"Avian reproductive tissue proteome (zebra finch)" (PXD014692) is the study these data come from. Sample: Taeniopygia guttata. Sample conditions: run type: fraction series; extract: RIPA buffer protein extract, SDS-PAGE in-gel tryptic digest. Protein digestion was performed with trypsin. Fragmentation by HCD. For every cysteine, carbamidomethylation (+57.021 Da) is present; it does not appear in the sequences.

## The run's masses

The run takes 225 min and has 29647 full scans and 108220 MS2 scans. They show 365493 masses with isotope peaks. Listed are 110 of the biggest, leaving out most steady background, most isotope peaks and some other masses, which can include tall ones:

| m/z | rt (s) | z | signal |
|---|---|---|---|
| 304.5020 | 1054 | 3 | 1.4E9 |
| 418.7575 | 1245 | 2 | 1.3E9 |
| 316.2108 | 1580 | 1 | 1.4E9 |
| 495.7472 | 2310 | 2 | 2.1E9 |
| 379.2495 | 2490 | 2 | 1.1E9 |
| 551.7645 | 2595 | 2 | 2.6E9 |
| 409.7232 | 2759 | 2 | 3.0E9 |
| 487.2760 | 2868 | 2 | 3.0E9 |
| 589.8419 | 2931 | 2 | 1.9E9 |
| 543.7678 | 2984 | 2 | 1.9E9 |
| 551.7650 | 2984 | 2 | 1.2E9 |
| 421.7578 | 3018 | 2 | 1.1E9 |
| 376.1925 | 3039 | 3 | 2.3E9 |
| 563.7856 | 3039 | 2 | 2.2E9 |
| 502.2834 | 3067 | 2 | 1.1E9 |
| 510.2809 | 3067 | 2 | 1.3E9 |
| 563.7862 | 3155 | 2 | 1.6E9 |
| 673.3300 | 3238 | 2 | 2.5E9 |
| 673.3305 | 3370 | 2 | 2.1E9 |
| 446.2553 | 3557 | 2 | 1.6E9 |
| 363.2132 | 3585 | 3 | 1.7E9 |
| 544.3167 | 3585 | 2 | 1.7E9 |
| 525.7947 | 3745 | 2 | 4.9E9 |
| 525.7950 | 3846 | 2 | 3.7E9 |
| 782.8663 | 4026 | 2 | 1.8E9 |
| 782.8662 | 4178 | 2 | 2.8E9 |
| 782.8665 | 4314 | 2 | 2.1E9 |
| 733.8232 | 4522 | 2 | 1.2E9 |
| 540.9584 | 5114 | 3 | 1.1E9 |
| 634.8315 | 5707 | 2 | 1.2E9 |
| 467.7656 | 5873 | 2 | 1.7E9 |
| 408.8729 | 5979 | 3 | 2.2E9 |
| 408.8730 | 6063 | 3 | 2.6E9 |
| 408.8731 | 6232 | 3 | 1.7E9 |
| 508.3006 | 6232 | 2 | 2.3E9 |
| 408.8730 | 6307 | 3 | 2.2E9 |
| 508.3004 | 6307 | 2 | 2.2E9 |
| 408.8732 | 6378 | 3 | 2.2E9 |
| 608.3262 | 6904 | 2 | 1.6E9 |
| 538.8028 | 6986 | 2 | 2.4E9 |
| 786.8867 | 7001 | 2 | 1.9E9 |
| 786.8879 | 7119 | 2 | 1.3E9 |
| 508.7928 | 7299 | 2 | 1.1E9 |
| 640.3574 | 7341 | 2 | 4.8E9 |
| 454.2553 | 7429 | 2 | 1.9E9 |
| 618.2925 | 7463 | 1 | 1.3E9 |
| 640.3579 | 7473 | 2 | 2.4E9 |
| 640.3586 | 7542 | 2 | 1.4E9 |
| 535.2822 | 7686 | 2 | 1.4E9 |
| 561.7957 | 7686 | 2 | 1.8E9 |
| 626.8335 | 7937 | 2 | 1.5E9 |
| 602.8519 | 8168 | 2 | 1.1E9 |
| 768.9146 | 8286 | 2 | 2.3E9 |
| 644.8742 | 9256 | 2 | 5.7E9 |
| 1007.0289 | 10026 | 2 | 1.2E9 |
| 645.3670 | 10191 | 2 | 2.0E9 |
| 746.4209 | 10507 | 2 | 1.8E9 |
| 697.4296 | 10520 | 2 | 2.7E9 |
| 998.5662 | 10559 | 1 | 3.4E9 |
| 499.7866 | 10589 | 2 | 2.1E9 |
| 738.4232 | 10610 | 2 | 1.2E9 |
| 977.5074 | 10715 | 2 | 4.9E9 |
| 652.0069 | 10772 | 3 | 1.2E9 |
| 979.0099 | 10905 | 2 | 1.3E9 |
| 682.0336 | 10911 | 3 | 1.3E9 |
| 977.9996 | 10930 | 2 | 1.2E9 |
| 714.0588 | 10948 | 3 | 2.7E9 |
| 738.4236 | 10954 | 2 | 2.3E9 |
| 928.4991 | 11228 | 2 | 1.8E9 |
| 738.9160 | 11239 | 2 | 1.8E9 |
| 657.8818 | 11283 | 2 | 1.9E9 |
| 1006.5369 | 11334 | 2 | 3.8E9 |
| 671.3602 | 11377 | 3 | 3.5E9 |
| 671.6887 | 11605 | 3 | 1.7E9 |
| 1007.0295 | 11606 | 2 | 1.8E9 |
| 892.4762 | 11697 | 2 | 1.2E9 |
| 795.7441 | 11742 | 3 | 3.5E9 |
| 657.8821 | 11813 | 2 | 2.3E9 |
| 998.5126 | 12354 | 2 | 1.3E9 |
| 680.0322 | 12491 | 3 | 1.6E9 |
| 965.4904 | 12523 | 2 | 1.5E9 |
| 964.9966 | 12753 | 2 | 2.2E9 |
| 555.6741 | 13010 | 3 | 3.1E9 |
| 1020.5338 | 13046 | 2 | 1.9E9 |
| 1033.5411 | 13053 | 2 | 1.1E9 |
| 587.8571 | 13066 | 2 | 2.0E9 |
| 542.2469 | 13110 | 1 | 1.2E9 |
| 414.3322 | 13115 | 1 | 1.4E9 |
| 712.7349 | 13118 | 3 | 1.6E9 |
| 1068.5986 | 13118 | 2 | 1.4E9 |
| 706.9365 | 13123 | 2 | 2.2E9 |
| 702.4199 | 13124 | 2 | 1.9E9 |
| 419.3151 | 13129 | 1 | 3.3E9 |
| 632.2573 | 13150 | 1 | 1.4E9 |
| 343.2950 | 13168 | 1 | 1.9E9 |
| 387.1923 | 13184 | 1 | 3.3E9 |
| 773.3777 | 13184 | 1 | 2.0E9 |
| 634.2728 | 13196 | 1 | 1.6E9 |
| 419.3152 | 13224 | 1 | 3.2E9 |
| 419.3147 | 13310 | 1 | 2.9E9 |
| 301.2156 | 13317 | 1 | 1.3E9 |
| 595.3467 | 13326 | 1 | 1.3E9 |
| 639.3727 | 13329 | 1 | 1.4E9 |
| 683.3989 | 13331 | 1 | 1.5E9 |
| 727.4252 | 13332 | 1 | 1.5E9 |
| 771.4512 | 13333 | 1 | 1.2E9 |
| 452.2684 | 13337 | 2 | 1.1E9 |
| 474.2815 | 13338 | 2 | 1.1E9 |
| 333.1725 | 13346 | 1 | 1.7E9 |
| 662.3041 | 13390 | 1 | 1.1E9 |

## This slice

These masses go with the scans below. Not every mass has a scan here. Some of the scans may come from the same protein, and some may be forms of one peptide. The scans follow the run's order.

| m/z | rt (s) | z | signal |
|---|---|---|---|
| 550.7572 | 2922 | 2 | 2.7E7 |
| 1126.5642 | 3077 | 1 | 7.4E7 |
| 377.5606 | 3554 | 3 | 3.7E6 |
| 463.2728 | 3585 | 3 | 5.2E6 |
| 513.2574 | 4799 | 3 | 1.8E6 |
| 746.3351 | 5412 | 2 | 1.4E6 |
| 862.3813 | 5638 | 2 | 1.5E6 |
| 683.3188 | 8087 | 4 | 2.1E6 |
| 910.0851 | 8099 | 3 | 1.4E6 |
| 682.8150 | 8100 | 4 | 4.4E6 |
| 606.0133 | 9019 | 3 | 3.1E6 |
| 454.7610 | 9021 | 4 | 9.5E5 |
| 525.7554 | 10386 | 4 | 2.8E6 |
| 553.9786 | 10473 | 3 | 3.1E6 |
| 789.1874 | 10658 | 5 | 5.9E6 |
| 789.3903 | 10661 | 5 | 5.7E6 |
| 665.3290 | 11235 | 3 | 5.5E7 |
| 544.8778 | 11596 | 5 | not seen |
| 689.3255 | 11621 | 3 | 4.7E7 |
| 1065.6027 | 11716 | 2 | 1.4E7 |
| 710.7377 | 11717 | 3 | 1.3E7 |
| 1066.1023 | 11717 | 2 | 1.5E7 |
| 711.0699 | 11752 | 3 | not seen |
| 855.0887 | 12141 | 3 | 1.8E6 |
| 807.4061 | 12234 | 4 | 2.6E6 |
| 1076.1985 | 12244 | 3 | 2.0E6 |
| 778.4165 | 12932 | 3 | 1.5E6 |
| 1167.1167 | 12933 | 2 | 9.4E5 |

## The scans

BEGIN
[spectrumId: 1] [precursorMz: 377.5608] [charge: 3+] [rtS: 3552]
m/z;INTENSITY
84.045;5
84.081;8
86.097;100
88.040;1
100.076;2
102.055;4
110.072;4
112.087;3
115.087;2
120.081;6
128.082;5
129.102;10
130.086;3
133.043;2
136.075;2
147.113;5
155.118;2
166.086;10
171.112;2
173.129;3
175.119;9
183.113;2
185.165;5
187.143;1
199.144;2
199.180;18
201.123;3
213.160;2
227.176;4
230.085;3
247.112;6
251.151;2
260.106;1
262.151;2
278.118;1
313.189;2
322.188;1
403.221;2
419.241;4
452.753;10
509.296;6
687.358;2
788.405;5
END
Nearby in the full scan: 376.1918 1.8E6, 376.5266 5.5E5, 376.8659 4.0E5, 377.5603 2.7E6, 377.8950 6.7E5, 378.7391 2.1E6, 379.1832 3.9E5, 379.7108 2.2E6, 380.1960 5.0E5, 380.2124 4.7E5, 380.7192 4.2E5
Match: LLVTERPFR [near certain, 99%]
Protein: Neutral alpha-glucosidase AB (A0A674GAT5)
Annotation:
84.045,E-H2O immonium
86.097,L/I immonium
102.055,E immonium
112.087,R-NH3 immonium
120.081,F immonium
173.129,int(VT-CO)
175.119,y1
183.113,int(VT-H2O)
185.165,int(LV-CO)
199.180,a2
201.123,int(VT)
213.160,int(LV)
227.176,b2
322.188,y2
403.221,y6^2+
419.241,y3
452.753,y7^2+
509.296,y8^2+
687.358,y5-NH3
788.405,y6-NH3

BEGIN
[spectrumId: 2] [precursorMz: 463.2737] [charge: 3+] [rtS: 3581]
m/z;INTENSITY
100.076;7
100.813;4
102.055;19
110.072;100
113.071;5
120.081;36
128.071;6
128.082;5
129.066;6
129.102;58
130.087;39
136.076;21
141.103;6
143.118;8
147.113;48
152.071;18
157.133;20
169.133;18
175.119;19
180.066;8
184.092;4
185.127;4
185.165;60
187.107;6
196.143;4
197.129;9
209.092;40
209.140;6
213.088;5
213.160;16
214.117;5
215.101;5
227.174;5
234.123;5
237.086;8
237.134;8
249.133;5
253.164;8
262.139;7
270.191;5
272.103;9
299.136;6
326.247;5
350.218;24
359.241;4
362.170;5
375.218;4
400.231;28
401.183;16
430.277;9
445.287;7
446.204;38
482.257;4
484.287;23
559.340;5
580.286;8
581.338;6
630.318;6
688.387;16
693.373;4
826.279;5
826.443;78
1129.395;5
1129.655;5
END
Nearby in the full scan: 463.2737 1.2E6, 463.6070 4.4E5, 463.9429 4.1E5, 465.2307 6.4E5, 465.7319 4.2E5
Match: VLLVHPVTEPGAR [near certain, 99%]
Protein: Neutral alpha-glucosidase AB (A0A674GAT5)
Annotation:
102.055,E immonium
110.072,H immonium
175.119,y1
185.165,a2
213.160,b2
326.247,b3
350.218,int(LVH)
400.231,y4
430.277,b8^2+
482.257,y9^2+
630.318,y6
826.443,y8

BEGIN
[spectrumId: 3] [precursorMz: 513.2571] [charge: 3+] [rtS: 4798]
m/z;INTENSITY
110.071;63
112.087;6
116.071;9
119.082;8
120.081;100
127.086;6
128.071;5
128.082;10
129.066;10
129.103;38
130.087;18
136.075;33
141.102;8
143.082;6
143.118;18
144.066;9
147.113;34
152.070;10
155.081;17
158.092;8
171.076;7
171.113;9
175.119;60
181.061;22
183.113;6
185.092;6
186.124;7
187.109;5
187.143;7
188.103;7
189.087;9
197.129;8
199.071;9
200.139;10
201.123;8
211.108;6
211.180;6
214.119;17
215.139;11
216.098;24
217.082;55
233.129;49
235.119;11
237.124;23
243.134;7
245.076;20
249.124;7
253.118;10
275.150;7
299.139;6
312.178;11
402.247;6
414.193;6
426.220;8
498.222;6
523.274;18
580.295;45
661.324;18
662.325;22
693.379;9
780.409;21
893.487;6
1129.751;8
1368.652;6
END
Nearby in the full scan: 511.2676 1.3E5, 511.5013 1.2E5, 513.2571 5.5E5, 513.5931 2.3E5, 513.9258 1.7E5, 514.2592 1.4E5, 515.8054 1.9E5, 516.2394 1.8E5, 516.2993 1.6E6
Match: DEGTLELSLGPGGHR [near certain, 99%]
Protein: Neutral alpha-glucosidase AB (A0A674GAT5)
Annotation:
110.071,H immonium
112.087,R-NH3 immonium
158.092,y1-NH3
175.119,y1
217.082,a2
245.076,b2
312.178,y2
426.220,y4
498.222,b5-H2O
523.274,y5
580.295,y6
693.379,y7
780.409,y8
893.487,y9

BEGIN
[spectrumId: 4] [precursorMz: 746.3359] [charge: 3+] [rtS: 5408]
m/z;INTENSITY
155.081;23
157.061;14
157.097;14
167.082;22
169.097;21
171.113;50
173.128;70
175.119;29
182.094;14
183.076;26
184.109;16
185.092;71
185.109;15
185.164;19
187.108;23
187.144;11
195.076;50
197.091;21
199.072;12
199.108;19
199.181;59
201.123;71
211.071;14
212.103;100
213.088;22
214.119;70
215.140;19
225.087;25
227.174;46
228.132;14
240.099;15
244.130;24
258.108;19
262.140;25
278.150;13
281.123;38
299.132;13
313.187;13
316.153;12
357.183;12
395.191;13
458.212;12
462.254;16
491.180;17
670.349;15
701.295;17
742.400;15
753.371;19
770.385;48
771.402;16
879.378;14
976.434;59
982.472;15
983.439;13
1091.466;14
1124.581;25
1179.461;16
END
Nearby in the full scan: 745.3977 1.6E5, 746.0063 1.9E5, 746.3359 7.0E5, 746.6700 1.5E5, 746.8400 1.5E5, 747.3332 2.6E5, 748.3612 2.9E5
Match: none found

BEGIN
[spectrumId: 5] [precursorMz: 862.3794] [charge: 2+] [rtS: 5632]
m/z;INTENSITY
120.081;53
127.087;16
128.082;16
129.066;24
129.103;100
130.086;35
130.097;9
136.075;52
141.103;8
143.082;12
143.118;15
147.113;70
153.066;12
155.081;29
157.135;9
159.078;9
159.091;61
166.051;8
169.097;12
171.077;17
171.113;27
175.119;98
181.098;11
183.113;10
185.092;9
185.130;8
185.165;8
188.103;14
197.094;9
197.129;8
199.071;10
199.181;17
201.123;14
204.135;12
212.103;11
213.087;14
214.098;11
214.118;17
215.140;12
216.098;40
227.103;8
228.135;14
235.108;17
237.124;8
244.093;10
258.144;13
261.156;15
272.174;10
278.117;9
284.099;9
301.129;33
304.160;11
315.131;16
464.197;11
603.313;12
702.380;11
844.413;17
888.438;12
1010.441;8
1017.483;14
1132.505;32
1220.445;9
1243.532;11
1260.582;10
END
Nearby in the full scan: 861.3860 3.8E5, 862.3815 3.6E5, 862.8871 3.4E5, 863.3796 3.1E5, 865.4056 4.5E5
Match: WNYQDEADVEAVER [near certain, 99%]
Protein: Neutral alpha-glucosidase AB (A0A674GAT5)
Annotation:
136.075,Y immonium
159.091,W immonium
175.119,y1
284.099,b2-NH3
301.129,b2
304.160,y2
464.197,b3
603.313,y5
702.380,y6
888.438,y8
1017.483,y9
1132.505,y10
1243.532,y11-NH3
1260.582,y11

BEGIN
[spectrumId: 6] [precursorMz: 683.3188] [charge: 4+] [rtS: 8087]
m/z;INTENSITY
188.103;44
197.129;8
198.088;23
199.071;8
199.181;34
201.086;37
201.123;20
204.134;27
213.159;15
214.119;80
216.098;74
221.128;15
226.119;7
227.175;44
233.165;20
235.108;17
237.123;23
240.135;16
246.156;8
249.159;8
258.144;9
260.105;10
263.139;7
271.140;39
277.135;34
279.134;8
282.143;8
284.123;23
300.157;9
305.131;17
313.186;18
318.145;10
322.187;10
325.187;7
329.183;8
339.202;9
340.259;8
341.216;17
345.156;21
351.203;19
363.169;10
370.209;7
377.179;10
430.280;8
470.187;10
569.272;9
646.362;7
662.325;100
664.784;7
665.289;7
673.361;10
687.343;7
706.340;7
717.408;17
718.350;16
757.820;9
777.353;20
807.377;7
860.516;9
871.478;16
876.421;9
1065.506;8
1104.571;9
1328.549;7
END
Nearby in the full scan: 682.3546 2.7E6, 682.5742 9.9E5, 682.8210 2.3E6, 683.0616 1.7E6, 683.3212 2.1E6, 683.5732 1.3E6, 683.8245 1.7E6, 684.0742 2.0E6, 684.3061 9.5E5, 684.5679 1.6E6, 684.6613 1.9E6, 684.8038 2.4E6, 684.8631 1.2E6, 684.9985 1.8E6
Match: GVNVYLPGEGEVWYNDETHEQHR at M+2 [very likely, 90%]
Protein: Neutral alpha-glucosidase AB (A0A674GAT5)
Annotation:
271.140,b3
345.156,y5-NH3^2+
370.209,b4
569.272,y4
646.362,b6
664.784,y10^2+
665.289,y10^2+ isotope
706.340,y5
757.820,y11^2+
807.377,y6
1328.549,y10

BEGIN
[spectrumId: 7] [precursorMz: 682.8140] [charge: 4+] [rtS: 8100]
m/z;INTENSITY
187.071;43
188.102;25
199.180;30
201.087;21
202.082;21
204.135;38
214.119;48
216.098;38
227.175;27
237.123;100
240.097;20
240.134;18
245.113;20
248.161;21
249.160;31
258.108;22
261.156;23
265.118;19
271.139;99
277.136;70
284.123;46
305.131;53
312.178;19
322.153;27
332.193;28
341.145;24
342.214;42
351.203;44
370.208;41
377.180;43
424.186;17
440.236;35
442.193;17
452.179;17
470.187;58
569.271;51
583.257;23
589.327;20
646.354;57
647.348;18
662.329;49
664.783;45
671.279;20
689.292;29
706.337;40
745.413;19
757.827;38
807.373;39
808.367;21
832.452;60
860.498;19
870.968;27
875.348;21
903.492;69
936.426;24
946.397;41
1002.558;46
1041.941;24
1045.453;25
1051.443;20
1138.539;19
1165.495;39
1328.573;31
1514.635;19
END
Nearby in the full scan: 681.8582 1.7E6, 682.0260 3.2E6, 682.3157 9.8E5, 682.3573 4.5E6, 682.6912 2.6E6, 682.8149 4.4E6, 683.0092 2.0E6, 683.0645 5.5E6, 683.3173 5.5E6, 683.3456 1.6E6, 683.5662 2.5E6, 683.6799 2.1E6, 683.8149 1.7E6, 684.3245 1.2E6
Match: GVNVYLPGEGEVWYNDETHEQHR [near certain, 99%]
Protein: Neutral alpha-glucosidase AB (A0A674GAT5)
Annotation:
271.139,b3
284.123,int(PGE)
312.178,y2
341.145,int(PGEG)
342.214,a4
370.208,b4
377.180,int(NVY)
440.236,y3
470.187,int(PGEGE)
583.257,y9^2+
646.354,b6
664.783,y10^2+
706.337,y5
757.827,y11^2+
936.426,y7
1041.941,y17^2+
1165.495,y9
1514.635,y11
Probable second peptide in the scan: EQANM(+15.99)VGEAVVASVNTVANK, charge 3, m/z 683.01; its peaks: b2 258.108, y2 261.156, y3 332.193, b6 689.292, y8 832.452, y9 903.492, b9 946.397, y10 1002.558, b10 1045.453

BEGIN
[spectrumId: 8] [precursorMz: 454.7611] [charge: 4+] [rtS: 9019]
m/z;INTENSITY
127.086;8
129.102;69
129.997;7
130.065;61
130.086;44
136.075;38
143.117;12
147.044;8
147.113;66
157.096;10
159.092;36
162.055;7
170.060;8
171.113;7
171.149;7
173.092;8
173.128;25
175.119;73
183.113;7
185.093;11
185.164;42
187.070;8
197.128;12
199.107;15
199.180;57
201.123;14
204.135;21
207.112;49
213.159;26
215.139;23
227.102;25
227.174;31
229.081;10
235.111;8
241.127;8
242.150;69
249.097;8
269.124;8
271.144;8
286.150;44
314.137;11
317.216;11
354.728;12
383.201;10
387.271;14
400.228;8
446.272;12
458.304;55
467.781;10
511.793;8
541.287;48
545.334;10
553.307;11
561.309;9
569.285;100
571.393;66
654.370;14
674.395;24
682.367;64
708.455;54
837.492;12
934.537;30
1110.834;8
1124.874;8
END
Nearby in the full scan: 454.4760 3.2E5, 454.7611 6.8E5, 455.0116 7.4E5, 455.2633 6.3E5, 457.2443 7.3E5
Match: REPWLLSPEHLALVR [near certain, 99%]
Protein: Neutral alpha-glucosidase AB (A0A674GAT5)
Annotation:
159.092,W immonium
175.119,y1
269.124,b2-NH3
286.150,b2
354.728,y6^2+
383.201,b3
387.271,y3
458.304,y4
467.781,y8^2+
541.287,a4
569.285,b4
571.393,y5
654.370,a5
682.367,b5
708.455,y6
837.492,y7
934.537,y8

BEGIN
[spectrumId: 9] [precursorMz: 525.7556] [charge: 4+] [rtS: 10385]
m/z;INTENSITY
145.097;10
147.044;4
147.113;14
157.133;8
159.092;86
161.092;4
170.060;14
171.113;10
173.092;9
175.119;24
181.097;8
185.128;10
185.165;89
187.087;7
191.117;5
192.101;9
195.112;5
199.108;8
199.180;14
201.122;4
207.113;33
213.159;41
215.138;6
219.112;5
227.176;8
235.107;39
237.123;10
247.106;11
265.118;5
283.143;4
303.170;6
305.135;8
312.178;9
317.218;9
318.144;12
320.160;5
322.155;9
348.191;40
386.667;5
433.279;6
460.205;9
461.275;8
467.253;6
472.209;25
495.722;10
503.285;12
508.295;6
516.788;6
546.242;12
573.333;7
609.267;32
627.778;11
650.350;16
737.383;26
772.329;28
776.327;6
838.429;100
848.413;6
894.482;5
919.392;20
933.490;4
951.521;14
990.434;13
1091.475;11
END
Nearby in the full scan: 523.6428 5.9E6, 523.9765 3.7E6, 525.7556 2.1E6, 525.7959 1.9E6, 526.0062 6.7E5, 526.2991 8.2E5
Match: YALLPTWYTAFYHCHR at M+1 [near certain, 99%]
Protein: Neutral alpha-glucosidase AB (A0A674GAT5)
Annotation:
145.097,int(TA-CO)
157.133,int(AL-CO)
159.092,W immonium
171.113,int(PT-CO)
173.092,int(TA)
175.119,y1
181.097,int(PT-H2O)
185.128,int(AL)
191.117,int(AF-CO)
199.108,int(PT)
199.180,int(LL-CO)
207.113,a2
219.112,int(AF)
227.176,int(LL)
235.107,b2
237.123,int(YT-CO)
247.106,int(YT-H2O)
265.118,int(YT)
305.135,y4^2+
312.178,y2
320.160,int(TAF)
348.191,b3
386.667,y5^2+
433.279,a4
460.205,y6^2+
461.275,b4
472.209,y3
495.722,y7^2+
546.242,y8^2+
609.267,y4
627.778,y9^2+
772.329,y5
919.392,y6
990.434,y7
1091.475,y8

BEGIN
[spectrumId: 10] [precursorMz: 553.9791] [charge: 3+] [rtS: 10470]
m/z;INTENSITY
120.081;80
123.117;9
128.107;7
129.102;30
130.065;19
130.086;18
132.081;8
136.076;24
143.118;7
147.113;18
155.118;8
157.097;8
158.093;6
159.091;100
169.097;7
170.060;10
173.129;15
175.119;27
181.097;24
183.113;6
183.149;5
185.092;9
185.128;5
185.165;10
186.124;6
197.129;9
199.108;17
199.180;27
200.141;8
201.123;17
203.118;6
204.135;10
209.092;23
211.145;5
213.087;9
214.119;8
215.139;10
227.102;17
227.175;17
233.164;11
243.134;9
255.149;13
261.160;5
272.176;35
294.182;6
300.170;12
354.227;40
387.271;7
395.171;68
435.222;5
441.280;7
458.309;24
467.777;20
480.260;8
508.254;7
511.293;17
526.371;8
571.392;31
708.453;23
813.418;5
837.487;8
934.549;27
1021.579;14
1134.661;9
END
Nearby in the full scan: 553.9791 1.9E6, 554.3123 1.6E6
Compared with scan 8, this peptide measures about 156.10 Da lighter. Recurring here: scan 8's y1, y3, y4, y5, y6, y7, y8 and y8^2+. Shifted by that mass: scan 8's b3 to 227.102 (b2 here).
Match: EPWLLSPEHLALVR [near certain, 99%]
Protein: Neutral alpha-glucosidase AB (A0A674GAT5)
Annotation:
157.097,int(SP-CO)
158.093,y1-NH3
159.091,W immonium
173.129,int(LS-CO)
175.119,y1
183.113,int(LS-H2O)
185.092,int(SP)
185.128,int(LA)
199.108,a2
199.180,int(LL-CO)
201.123,int(LS)
209.092,b2-H2O
227.102,b2
227.175,int(LL)
272.176,int(WL-CO)
300.170,int(WL)
387.271,y3
395.171,b3-H2O
441.280,y4-NH3
458.309,y4
467.777,y8^2+
508.254,b4-H2O
511.293,y9^2+
571.392,y5
708.453,y6
837.487,y7
934.549,y8
1021.579,y9
1134.661,y10

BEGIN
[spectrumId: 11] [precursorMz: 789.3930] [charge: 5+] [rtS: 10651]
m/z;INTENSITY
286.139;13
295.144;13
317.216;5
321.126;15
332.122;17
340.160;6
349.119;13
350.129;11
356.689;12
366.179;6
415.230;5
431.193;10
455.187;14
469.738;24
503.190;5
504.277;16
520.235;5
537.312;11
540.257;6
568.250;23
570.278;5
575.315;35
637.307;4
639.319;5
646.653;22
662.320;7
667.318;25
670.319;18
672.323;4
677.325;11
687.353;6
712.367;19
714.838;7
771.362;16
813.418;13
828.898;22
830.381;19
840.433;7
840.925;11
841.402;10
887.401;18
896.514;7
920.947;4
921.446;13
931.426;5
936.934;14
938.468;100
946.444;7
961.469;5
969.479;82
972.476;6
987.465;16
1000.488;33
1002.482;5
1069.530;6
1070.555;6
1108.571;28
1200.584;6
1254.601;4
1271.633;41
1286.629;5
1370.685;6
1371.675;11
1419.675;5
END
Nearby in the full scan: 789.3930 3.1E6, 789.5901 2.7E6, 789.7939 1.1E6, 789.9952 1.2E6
Match: THTDSKPYGPTSVGLDFSLPGFEHVYGIPEHAESLR at M+2 [near certain, 99%]
Protein: Neutral alpha-glucosidase AB (A0A674GAT5)
Annotation:
286.139,int(PTS)
340.160,b3
356.689,y6^2+
415.230,int(LPGF)
431.193,int(PGFE)
455.187,b4
469.738,y8^2+
504.277,y4
568.250,int(PGFEH)
575.315,y5
646.653,y17^3+
667.318,int(PGFEHV)
670.319,b6
677.325,b13-H2O^2+
712.367,y6
714.838,b14^2+
828.898,b16^2+
841.402,y7
920.947,y16^2+
921.446,y8-NH3
936.934,b18-H2O^2+
938.468,y8
969.479,y17^2+
987.465,b9
1002.482,b19^2+
1069.530,y19^2+
1108.571,y10
1200.584,y21^2+
1254.601,y11-NH3
1271.633,y11
1370.685,y12
1371.675,b13

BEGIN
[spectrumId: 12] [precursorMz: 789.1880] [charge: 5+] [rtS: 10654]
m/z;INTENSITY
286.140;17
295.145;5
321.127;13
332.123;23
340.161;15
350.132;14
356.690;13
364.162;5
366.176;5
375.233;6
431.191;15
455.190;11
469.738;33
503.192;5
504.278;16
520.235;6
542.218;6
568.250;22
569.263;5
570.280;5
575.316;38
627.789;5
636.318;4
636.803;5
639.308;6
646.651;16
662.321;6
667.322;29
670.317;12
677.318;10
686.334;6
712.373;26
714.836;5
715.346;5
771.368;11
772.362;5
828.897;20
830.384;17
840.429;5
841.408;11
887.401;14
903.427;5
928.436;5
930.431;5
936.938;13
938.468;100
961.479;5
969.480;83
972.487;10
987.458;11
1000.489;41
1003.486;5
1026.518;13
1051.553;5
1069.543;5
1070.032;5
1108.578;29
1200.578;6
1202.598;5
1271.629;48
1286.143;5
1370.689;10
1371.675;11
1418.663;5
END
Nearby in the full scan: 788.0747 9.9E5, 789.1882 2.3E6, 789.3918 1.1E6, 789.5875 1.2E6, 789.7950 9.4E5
Match: THTDSKPYGPTSVGLDFSLPGFEHVYGIPEHAESLR at M+1 [near certain, 99%]
Protein: Neutral alpha-glucosidase AB (A0A674GAT5)
Annotation:
286.140,int(PTS)
332.123,int(DFS-H2O)
340.161,b3
350.132,int(DFS)
356.690,y6^2+
364.162,int(PEH)
366.176,int(EHV)
375.233,y3
431.191,int(PGFE)
455.190,b4
469.738,y8^2+
504.278,y4
542.218,b5
568.250,int(PGFEH)
575.316,y5
627.789,b12-H2O^2+
636.318,y11^2+
636.803,b12^2+
646.651,y17^3+
667.322,int(PGFEHV)
670.317,b6
677.318,b13-H2O^2+
686.334,b13^2+
712.373,y6
714.836,b14^2+
771.368,b15^2+
828.897,b16^2+
841.408,y7
930.431,b8
936.938,b18-H2O^2+
938.468,y8
969.480,y17^2+
987.458,b9
1051.553,y9
1069.543,y19^2+
1108.578,y10
1200.578,y21^2+
1271.629,y11
1370.689,y12
1371.675,b13

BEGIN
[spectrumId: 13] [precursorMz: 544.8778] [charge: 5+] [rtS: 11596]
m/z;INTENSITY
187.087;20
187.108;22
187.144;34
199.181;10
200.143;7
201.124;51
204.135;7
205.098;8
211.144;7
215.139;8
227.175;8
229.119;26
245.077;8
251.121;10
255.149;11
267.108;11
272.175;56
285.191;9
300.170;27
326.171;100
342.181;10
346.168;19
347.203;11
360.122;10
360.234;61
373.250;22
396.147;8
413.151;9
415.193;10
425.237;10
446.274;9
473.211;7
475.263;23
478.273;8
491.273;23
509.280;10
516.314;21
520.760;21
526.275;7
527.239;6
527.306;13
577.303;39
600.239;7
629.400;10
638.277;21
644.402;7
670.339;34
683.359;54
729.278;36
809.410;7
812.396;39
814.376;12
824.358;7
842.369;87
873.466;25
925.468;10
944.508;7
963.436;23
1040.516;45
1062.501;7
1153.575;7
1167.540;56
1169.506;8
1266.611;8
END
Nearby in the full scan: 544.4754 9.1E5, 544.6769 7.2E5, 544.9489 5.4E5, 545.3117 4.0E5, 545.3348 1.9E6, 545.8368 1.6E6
Match: GFEEHELPLDVLWLDIEHADGKR at M+2 [near certain, 99%]
Protein: Neutral alpha-glucosidase AB (A0A674GAT5)
Annotation:
187.087,b2-H2O
201.124,int(LD-CO)
205.098,b2
211.144,int(LP)
229.119,int(LD)
267.108,int(EH)
272.175,int(LW-CO)
300.170,int(LW)
326.171,int(PLD)
342.181,y6^2+
360.234,y3
425.237,int(PLDV)
475.263,y4
520.760,y9^2+
577.303,y10^2+
600.239,b5
670.339,y11^2+
683.359,y6
729.278,b6
812.396,y7
814.376,a7
824.358,b7-H2O
842.369,b7
925.468,y8
1040.516,y9
1153.575,y10
1167.540,b10
1266.611,b11

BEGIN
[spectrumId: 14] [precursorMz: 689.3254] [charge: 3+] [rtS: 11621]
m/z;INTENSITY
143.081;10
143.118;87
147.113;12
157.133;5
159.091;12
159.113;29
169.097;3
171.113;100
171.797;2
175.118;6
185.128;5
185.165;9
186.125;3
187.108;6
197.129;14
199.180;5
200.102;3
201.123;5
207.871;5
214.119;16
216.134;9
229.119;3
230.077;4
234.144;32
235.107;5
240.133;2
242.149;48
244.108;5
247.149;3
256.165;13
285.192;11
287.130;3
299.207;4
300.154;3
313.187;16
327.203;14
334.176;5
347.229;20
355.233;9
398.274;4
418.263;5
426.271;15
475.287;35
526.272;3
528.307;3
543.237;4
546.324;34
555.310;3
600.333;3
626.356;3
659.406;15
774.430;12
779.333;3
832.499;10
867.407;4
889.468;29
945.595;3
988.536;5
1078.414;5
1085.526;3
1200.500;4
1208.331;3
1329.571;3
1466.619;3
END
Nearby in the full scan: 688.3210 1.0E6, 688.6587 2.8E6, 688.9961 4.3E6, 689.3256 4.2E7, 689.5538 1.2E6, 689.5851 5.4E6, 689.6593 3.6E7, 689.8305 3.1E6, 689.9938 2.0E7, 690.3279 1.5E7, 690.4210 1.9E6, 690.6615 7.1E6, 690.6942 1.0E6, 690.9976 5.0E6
Match: none found

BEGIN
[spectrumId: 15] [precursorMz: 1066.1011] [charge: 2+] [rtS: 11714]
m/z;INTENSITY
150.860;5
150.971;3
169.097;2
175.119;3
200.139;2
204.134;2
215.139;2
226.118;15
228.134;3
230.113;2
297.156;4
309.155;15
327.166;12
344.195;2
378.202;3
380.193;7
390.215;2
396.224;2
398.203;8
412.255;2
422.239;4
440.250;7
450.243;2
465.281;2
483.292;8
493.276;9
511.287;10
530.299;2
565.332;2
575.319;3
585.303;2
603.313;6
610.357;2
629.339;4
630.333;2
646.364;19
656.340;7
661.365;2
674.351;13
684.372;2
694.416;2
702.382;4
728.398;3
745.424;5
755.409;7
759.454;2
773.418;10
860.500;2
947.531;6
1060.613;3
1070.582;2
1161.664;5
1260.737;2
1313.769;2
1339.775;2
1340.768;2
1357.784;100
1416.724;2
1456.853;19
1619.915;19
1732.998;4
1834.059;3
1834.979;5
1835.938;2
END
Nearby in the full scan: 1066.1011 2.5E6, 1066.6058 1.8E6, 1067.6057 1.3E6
Match: APQTLYVPVTLSTIPVFQR at M+1 [near certain, 99%]
Protein: Neutral alpha-glucosidase AB (A0A674GAT5)
Annotation:
169.097,b2
175.119,y1
215.139,int(TL)
226.118,int(PQ)
230.113,int(QT)
297.156,b3
309.155,int(PQT-H2O)
327.166,int(PQT)
344.195,int(PVF)
378.202,int(TLY)
380.193,b4-H2O
398.203,b4
440.250,int(PQTL)
450.243,y3
483.292,a5
493.276,b5-H2O
511.287,b5
603.313,int(PQTLY)
629.339,y5-NH3
646.364,y5
656.340,b6-H2O
674.351,b6
702.382,int(PQTLYV)
745.424,a7
755.409,b7-H2O
759.454,y6
773.418,b7
860.500,y7
947.531,y8
1060.613,y9
1070.582,b10
1161.664,y10
1260.737,y11
1339.775,y12-H2O
1340.768,y12-NH3
1357.784,y12
1456.853,y13
1619.915,y14
1732.998,y15
1834.059,y16

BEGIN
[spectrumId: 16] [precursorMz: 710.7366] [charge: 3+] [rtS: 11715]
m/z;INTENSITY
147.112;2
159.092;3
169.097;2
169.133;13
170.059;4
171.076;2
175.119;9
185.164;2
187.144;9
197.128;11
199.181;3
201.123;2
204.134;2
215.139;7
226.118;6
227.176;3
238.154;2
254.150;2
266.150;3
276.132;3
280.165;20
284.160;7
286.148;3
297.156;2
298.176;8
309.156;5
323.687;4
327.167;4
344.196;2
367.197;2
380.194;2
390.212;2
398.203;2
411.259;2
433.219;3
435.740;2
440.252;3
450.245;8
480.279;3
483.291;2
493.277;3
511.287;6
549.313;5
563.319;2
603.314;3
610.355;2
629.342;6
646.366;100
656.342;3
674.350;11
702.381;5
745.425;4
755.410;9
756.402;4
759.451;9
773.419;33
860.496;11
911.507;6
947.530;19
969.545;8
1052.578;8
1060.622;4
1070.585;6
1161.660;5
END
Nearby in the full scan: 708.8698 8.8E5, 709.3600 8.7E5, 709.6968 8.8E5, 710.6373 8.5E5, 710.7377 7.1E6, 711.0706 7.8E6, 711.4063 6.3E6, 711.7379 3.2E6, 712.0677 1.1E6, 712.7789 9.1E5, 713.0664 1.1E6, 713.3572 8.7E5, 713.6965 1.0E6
Match: APQTLYVPVTLSTIPVFQR [near certain, 99%]
Protein: Neutral alpha-glucosidase AB (A0A674GAT5)
Annotation:
169.097,b2
169.133,int(VP-CO)
175.119,y1
187.144,int(TL-CO)
197.128,int(VP)
201.123,int(VT)
215.139,int(TL)
226.118,int(PQ)
276.132,int(FQ)
280.165,int(PVT-H2O)
286.148,y2-NH3
297.156,b3
298.176,int(PVT)
309.156,int(PQT-H2O)
323.687,y5^2+
327.167,int(PQT)
344.196,int(PVF)
380.194,b4-H2O
398.203,b4
411.259,int(PVTL)
433.219,y3-NH3
440.252,int(PQTL)
450.245,y3
483.291,a5
493.277,b5-H2O
511.287,b5
549.313,y4
603.314,int(PQTLY)
629.342,y5-NH3
646.366,y5
656.342,b6-H2O
674.350,b6
702.381,int(PQTLYV)
745.425,a7
755.410,b7-H2O
759.451,y6
773.419,b7
860.496,y7
947.530,y8
969.545,b9
1052.578,b10-H2O
1060.622,y9
1070.585,b10
1161.660,y10

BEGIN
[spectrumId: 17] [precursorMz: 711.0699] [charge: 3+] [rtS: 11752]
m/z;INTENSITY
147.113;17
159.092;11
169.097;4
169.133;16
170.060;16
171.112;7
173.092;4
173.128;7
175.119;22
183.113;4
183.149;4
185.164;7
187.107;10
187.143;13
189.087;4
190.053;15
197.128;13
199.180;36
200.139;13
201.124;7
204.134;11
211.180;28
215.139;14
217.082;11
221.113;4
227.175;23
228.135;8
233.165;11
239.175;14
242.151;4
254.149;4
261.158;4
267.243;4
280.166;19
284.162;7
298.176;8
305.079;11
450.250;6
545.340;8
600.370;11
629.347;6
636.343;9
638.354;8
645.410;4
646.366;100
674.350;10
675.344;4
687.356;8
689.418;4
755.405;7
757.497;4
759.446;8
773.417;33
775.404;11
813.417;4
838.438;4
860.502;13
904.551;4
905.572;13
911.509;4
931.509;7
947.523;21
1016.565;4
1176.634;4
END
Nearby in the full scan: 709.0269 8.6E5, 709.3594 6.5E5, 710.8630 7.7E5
Match: APQTLYVPVTLSTIPVFQR at M+1 [near certain, 99%]
Protein: Neutral alpha-glucosidase AB (A0A674GAT5)
Annotation:
169.097,b2
175.119,y1
280.166,int(PVT-H2O)
298.176,int(PVT)
646.366,y5
674.350,b6
755.405,b7-H2O
759.446,y6
773.417,b7
860.502,y7
947.523,y8

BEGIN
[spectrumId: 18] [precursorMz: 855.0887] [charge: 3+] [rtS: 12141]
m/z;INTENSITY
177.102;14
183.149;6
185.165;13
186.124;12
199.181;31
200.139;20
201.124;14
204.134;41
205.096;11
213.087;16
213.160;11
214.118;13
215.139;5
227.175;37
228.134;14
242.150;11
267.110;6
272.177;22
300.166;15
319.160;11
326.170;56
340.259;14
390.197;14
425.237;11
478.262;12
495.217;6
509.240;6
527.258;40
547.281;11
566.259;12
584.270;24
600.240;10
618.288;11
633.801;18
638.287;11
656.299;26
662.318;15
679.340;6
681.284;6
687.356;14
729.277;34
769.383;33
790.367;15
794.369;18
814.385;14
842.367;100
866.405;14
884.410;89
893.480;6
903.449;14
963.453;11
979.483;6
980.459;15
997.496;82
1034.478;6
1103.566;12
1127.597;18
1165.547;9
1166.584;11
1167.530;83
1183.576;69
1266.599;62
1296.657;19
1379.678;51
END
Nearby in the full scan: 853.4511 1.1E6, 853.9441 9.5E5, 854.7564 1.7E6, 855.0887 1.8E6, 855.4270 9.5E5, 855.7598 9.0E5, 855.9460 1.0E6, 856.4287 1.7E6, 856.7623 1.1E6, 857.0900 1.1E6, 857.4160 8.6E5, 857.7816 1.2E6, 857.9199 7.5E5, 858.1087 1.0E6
Match: GFEEHELPLDVLWLDIEHADGK at M+1 [near certain, 99%]
Protein: Neutral alpha-glucosidase AB (A0A674GAT5)
Annotation:
177.102,a2
185.165,int(VL-CO)
186.124,y2-H2O
204.134,y2
205.096,b2
213.160,int(VL)
267.110,int(EH)
319.160,y3
326.170,int(PLD)
390.197,y4
425.237,int(PLDV)
495.217,int(DIEH)
509.240,y5-H2O
527.258,y5
584.270,b10^2+
600.240,b5
633.801,b11^2+
638.287,y6-H2O
656.299,y6
729.277,b6
769.383,y7
842.367,b7
866.405,y8-H2O
884.410,y8
979.483,y9-H2O
980.459,y9-NH3
997.496,y9
1165.547,y10-H2O
1167.530,b10
1183.576,y10
1266.599,b11
1296.657,y11
1379.678,b12

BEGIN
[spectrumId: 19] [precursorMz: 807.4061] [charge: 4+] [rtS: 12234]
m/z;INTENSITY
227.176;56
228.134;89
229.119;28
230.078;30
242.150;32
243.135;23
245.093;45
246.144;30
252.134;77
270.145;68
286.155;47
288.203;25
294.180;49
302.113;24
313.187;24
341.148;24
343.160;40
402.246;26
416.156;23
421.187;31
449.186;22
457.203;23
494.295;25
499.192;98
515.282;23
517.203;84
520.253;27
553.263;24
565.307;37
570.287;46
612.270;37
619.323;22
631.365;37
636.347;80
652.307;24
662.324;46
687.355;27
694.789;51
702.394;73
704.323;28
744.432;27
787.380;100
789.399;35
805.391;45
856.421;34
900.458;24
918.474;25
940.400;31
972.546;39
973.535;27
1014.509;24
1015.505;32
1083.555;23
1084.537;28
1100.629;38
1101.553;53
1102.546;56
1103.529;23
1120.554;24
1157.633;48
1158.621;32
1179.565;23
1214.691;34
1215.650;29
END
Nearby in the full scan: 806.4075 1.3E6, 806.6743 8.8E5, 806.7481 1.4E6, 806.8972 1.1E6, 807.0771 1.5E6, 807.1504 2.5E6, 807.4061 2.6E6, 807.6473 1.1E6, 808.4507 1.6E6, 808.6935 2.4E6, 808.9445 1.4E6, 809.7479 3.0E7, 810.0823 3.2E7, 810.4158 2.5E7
Match: TPAGDYVTLEEGKGDLEEYGQDLLHTVFK at M+2 [very likely, 90%]
Protein: Nicotinamide phosphoribosyltransferase (NAMPT, A0A674H753)
Annotation:
242.150,a3
252.134,b3-H2O
270.145,b3
294.180,y2
341.148,int(PAGD)
494.295,y4
631.365,y5
704.323,b7
744.432,y6
900.458,b9-H2O
918.474,b9
972.546,y8
1100.629,y9
1157.633,y10

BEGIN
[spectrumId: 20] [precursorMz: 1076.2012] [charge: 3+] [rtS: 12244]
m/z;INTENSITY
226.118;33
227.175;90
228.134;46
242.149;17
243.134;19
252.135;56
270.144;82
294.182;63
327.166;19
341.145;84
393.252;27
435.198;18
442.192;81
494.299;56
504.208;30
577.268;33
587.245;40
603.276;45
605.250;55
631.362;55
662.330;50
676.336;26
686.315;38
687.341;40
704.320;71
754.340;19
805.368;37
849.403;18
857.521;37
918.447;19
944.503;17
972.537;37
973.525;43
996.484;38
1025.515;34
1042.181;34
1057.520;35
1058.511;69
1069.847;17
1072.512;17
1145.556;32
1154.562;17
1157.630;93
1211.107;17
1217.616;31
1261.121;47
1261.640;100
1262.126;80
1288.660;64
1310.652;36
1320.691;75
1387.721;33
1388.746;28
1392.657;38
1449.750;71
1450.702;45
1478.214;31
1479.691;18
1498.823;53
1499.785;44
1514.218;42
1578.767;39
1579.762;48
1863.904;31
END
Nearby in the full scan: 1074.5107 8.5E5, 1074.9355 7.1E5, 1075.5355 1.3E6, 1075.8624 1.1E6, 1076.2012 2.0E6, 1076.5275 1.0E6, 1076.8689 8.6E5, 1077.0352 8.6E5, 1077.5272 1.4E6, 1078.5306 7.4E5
Match: TPAGDYVTLEEGKGDLEEYGQDLLHTVFK at M+2 [near certain, 99%]
Protein: Nicotinamide phosphoribosyltransferase (NAMPT, A0A674H753)
Annotation:
226.118,int(PAG)
227.175,int(LL)
242.149,a3
243.134,int(LE)
252.135,b3-H2O
270.144,b3
294.182,y2
327.166,b4
341.145,int(PAGD)
393.252,y3
442.192,b5
494.299,y4
504.208,int(PAGDY)
587.245,b6-H2O
603.276,int(PAGDYV)
605.250,b6
631.362,y5
686.315,b7-H2O
704.320,b7
805.368,b8
857.521,y7
918.447,b9
972.537,y8
1069.847,p-NH3^3+
1145.556,y20-NH3^2+
1157.630,y10
1261.121,y22^2+
1310.652,y23^2+
1320.691,y11
1449.750,y12
1478.214,y26^2+
1578.767,y13
1579.762,y13 isotope
1863.904,y16

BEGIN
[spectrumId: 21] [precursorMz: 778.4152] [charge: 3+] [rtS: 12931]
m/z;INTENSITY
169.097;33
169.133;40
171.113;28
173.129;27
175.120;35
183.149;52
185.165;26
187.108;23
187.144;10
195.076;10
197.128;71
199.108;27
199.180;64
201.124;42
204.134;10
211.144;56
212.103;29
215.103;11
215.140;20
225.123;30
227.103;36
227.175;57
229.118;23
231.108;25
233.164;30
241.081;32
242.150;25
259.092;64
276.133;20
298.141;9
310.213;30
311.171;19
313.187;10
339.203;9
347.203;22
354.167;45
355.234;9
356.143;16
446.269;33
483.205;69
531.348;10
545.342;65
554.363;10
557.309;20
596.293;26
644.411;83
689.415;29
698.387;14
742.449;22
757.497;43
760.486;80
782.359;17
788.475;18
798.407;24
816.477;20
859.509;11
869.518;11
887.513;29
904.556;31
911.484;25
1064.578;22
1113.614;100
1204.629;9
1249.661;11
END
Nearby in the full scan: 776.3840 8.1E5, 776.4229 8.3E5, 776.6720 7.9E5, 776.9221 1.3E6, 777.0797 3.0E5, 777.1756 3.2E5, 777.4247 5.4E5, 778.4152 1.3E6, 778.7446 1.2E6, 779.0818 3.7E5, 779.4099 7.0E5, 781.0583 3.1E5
Match: (-17.03)-QIEEIWEPIVPEAGLDALTVK [very likely, 90%]
Protein: Dynactin subunit 3 (RPP25L, H0YU30)
Annotation:
197.128,a2
225.123,b2
242.150,int(AGL)
310.213,int(PIV)
354.167,b3
483.205,b4
531.348,y5
557.309,y11^2+
596.293,b5
782.359,b6
816.477,y8
869.518,y9-H2O
887.513,y9
1113.614,y11

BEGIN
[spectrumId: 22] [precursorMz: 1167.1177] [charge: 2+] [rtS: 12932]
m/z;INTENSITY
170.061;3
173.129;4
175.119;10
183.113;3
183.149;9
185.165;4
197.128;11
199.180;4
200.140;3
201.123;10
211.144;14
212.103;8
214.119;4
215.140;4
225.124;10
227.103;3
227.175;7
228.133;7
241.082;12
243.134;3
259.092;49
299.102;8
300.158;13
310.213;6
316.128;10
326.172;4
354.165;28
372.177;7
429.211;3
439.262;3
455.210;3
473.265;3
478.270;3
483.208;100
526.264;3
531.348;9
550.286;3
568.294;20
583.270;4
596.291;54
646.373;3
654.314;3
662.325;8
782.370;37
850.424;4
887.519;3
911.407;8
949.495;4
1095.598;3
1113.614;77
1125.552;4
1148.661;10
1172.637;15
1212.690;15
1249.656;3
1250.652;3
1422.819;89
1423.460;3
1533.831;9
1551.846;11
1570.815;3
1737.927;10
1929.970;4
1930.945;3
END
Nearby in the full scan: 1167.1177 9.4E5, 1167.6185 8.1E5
Same neutral mass as scan 21, at another charge and at about the same time. Shared peaks include scan 21's b2, b3, b4, b5, b6, y5, y9 and y11.
Match: (-17.03)-QIEEIWEPIVPEAGLDALTVK [near certain, 99%]
Protein: Dynactin subunit 3 (RPP25L, H0YU30)
Annotation:
173.129,int(TV-CO)
183.113,int(TV-H2O)
183.149,int(PI-CO)
197.128,a2
201.123,int(TV)
211.144,int(PI)
215.140,int(LT)
225.124,b2
227.103,int(EP)
241.082,int(EE-H2O)
243.134,int(IE)
259.092,int(EE)
310.213,int(PIV)
316.128,int(WE)
326.172,a3
354.165,b3
372.177,int(IEE)
429.211,int(EIW)
455.210,a4
483.208,b4
526.264,int(IWEP)
531.348,y5
568.294,a5
583.270,int(PEAGLD)
596.291,b5
646.373,y6
782.370,b6
887.519,y9
911.407,b7
1095.598,y11-H2O
1113.614,y11
1212.690,y12
1422.819,y14
1551.846,y15
1737.927,y16

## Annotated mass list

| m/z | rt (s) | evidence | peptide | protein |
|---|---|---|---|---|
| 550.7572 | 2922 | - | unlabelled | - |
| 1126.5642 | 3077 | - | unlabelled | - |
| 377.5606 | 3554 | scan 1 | LLVTERPFR | Neutral alpha-glucosidase AB (A0A674GAT5) |
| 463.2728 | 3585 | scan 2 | VLLVHPVTEPGAR | Neutral alpha-glucosidase AB (A0A674GAT5) |
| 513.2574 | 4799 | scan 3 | DEGTLELSLGPGGHR | Neutral alpha-glucosidase AB (A0A674GAT5) |
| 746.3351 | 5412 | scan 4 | unlabelled | - |
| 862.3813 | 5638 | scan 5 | WNYQDEADVEAVER | Neutral alpha-glucosidase AB (A0A674GAT5) |
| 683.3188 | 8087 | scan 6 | GVNVYLPGEGEVWYNDETHEQHR at M+2 | Neutral alpha-glucosidase AB (A0A674GAT5) |
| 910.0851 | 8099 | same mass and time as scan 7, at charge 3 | GVNVYLPGEGEVWYNDETHEQHR | Neutral alpha-glucosidase AB (A0A674GAT5) |
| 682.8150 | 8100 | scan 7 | GVNVYLPGEGEVWYNDETHEQHR | Neutral alpha-glucosidase AB (A0A674GAT5) |
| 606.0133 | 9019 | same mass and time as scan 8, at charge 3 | REPWLLSPEHLALVR | Neutral alpha-glucosidase AB (A0A674GAT5) |
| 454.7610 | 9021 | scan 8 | REPWLLSPEHLALVR | Neutral alpha-glucosidase AB (A0A674GAT5) |
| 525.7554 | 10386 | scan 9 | YALLPTWYTAFYHCHR at M+1 | Neutral alpha-glucosidase AB (A0A674GAT5) |
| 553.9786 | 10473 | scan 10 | EPWLLSPEHLALVR | Neutral alpha-glucosidase AB (A0A674GAT5) |
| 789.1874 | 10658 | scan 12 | THTDSKPYGPTSVGLDFSLPGFEHVYGIPEHAESLR at M+1 | Neutral alpha-glucosidase AB (A0A674GAT5) |
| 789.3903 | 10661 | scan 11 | THTDSKPYGPTSVGLDFSLPGFEHVYGIPEHAESLR at M+2 | Neutral alpha-glucosidase AB (A0A674GAT5) |
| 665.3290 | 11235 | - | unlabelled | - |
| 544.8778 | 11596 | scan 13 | GFEEHELPLDVLWLDIEHADGKR at M+2 | Neutral alpha-glucosidase AB (A0A674GAT5) |
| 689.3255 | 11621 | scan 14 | unlabelled | - |
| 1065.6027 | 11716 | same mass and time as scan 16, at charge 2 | APQTLYVPVTLSTIPVFQR | Neutral alpha-glucosidase AB (A0A674GAT5) |
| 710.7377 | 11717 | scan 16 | APQTLYVPVTLSTIPVFQR | Neutral alpha-glucosidase AB (A0A674GAT5) |
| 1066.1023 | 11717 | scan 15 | APQTLYVPVTLSTIPVFQR at M+1 | Neutral alpha-glucosidase AB (A0A674GAT5) |
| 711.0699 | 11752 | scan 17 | APQTLYVPVTLSTIPVFQR at M+1 | Neutral alpha-glucosidase AB (A0A674GAT5) |
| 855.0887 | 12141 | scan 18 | GFEEHELPLDVLWLDIEHADGK at M+1 | Neutral alpha-glucosidase AB (A0A674GAT5) |
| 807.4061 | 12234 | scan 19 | TPAGDYVTLEEGKGDLEEYGQDLLHTVFK at M+2 | NAMPT |
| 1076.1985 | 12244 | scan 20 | TPAGDYVTLEEGKGDLEEYGQDLLHTVFK at M+2 | NAMPT |
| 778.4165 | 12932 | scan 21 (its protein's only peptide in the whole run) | (-17.03)-QIEEIWEPIVPEAGLDALTVK | RPP25L (rests on one peptide) |
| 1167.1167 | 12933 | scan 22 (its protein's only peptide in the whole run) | (-17.03)-QIEEIWEPIVPEAGLDALTVK | RPP25L (rests on one peptide) |

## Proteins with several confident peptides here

- Scans 1, 2, 3, 5, 6, 7, 8, 9, 10, 11, 12, 13, 15, 16, 17 and 18: 12 peptides of Neutral alpha-glucosidase AB (A0A674GAT5). These scans cover residues 134-157, 239-274, 408-444, 691-705, 712-727 and 758-812 of its 951 residues.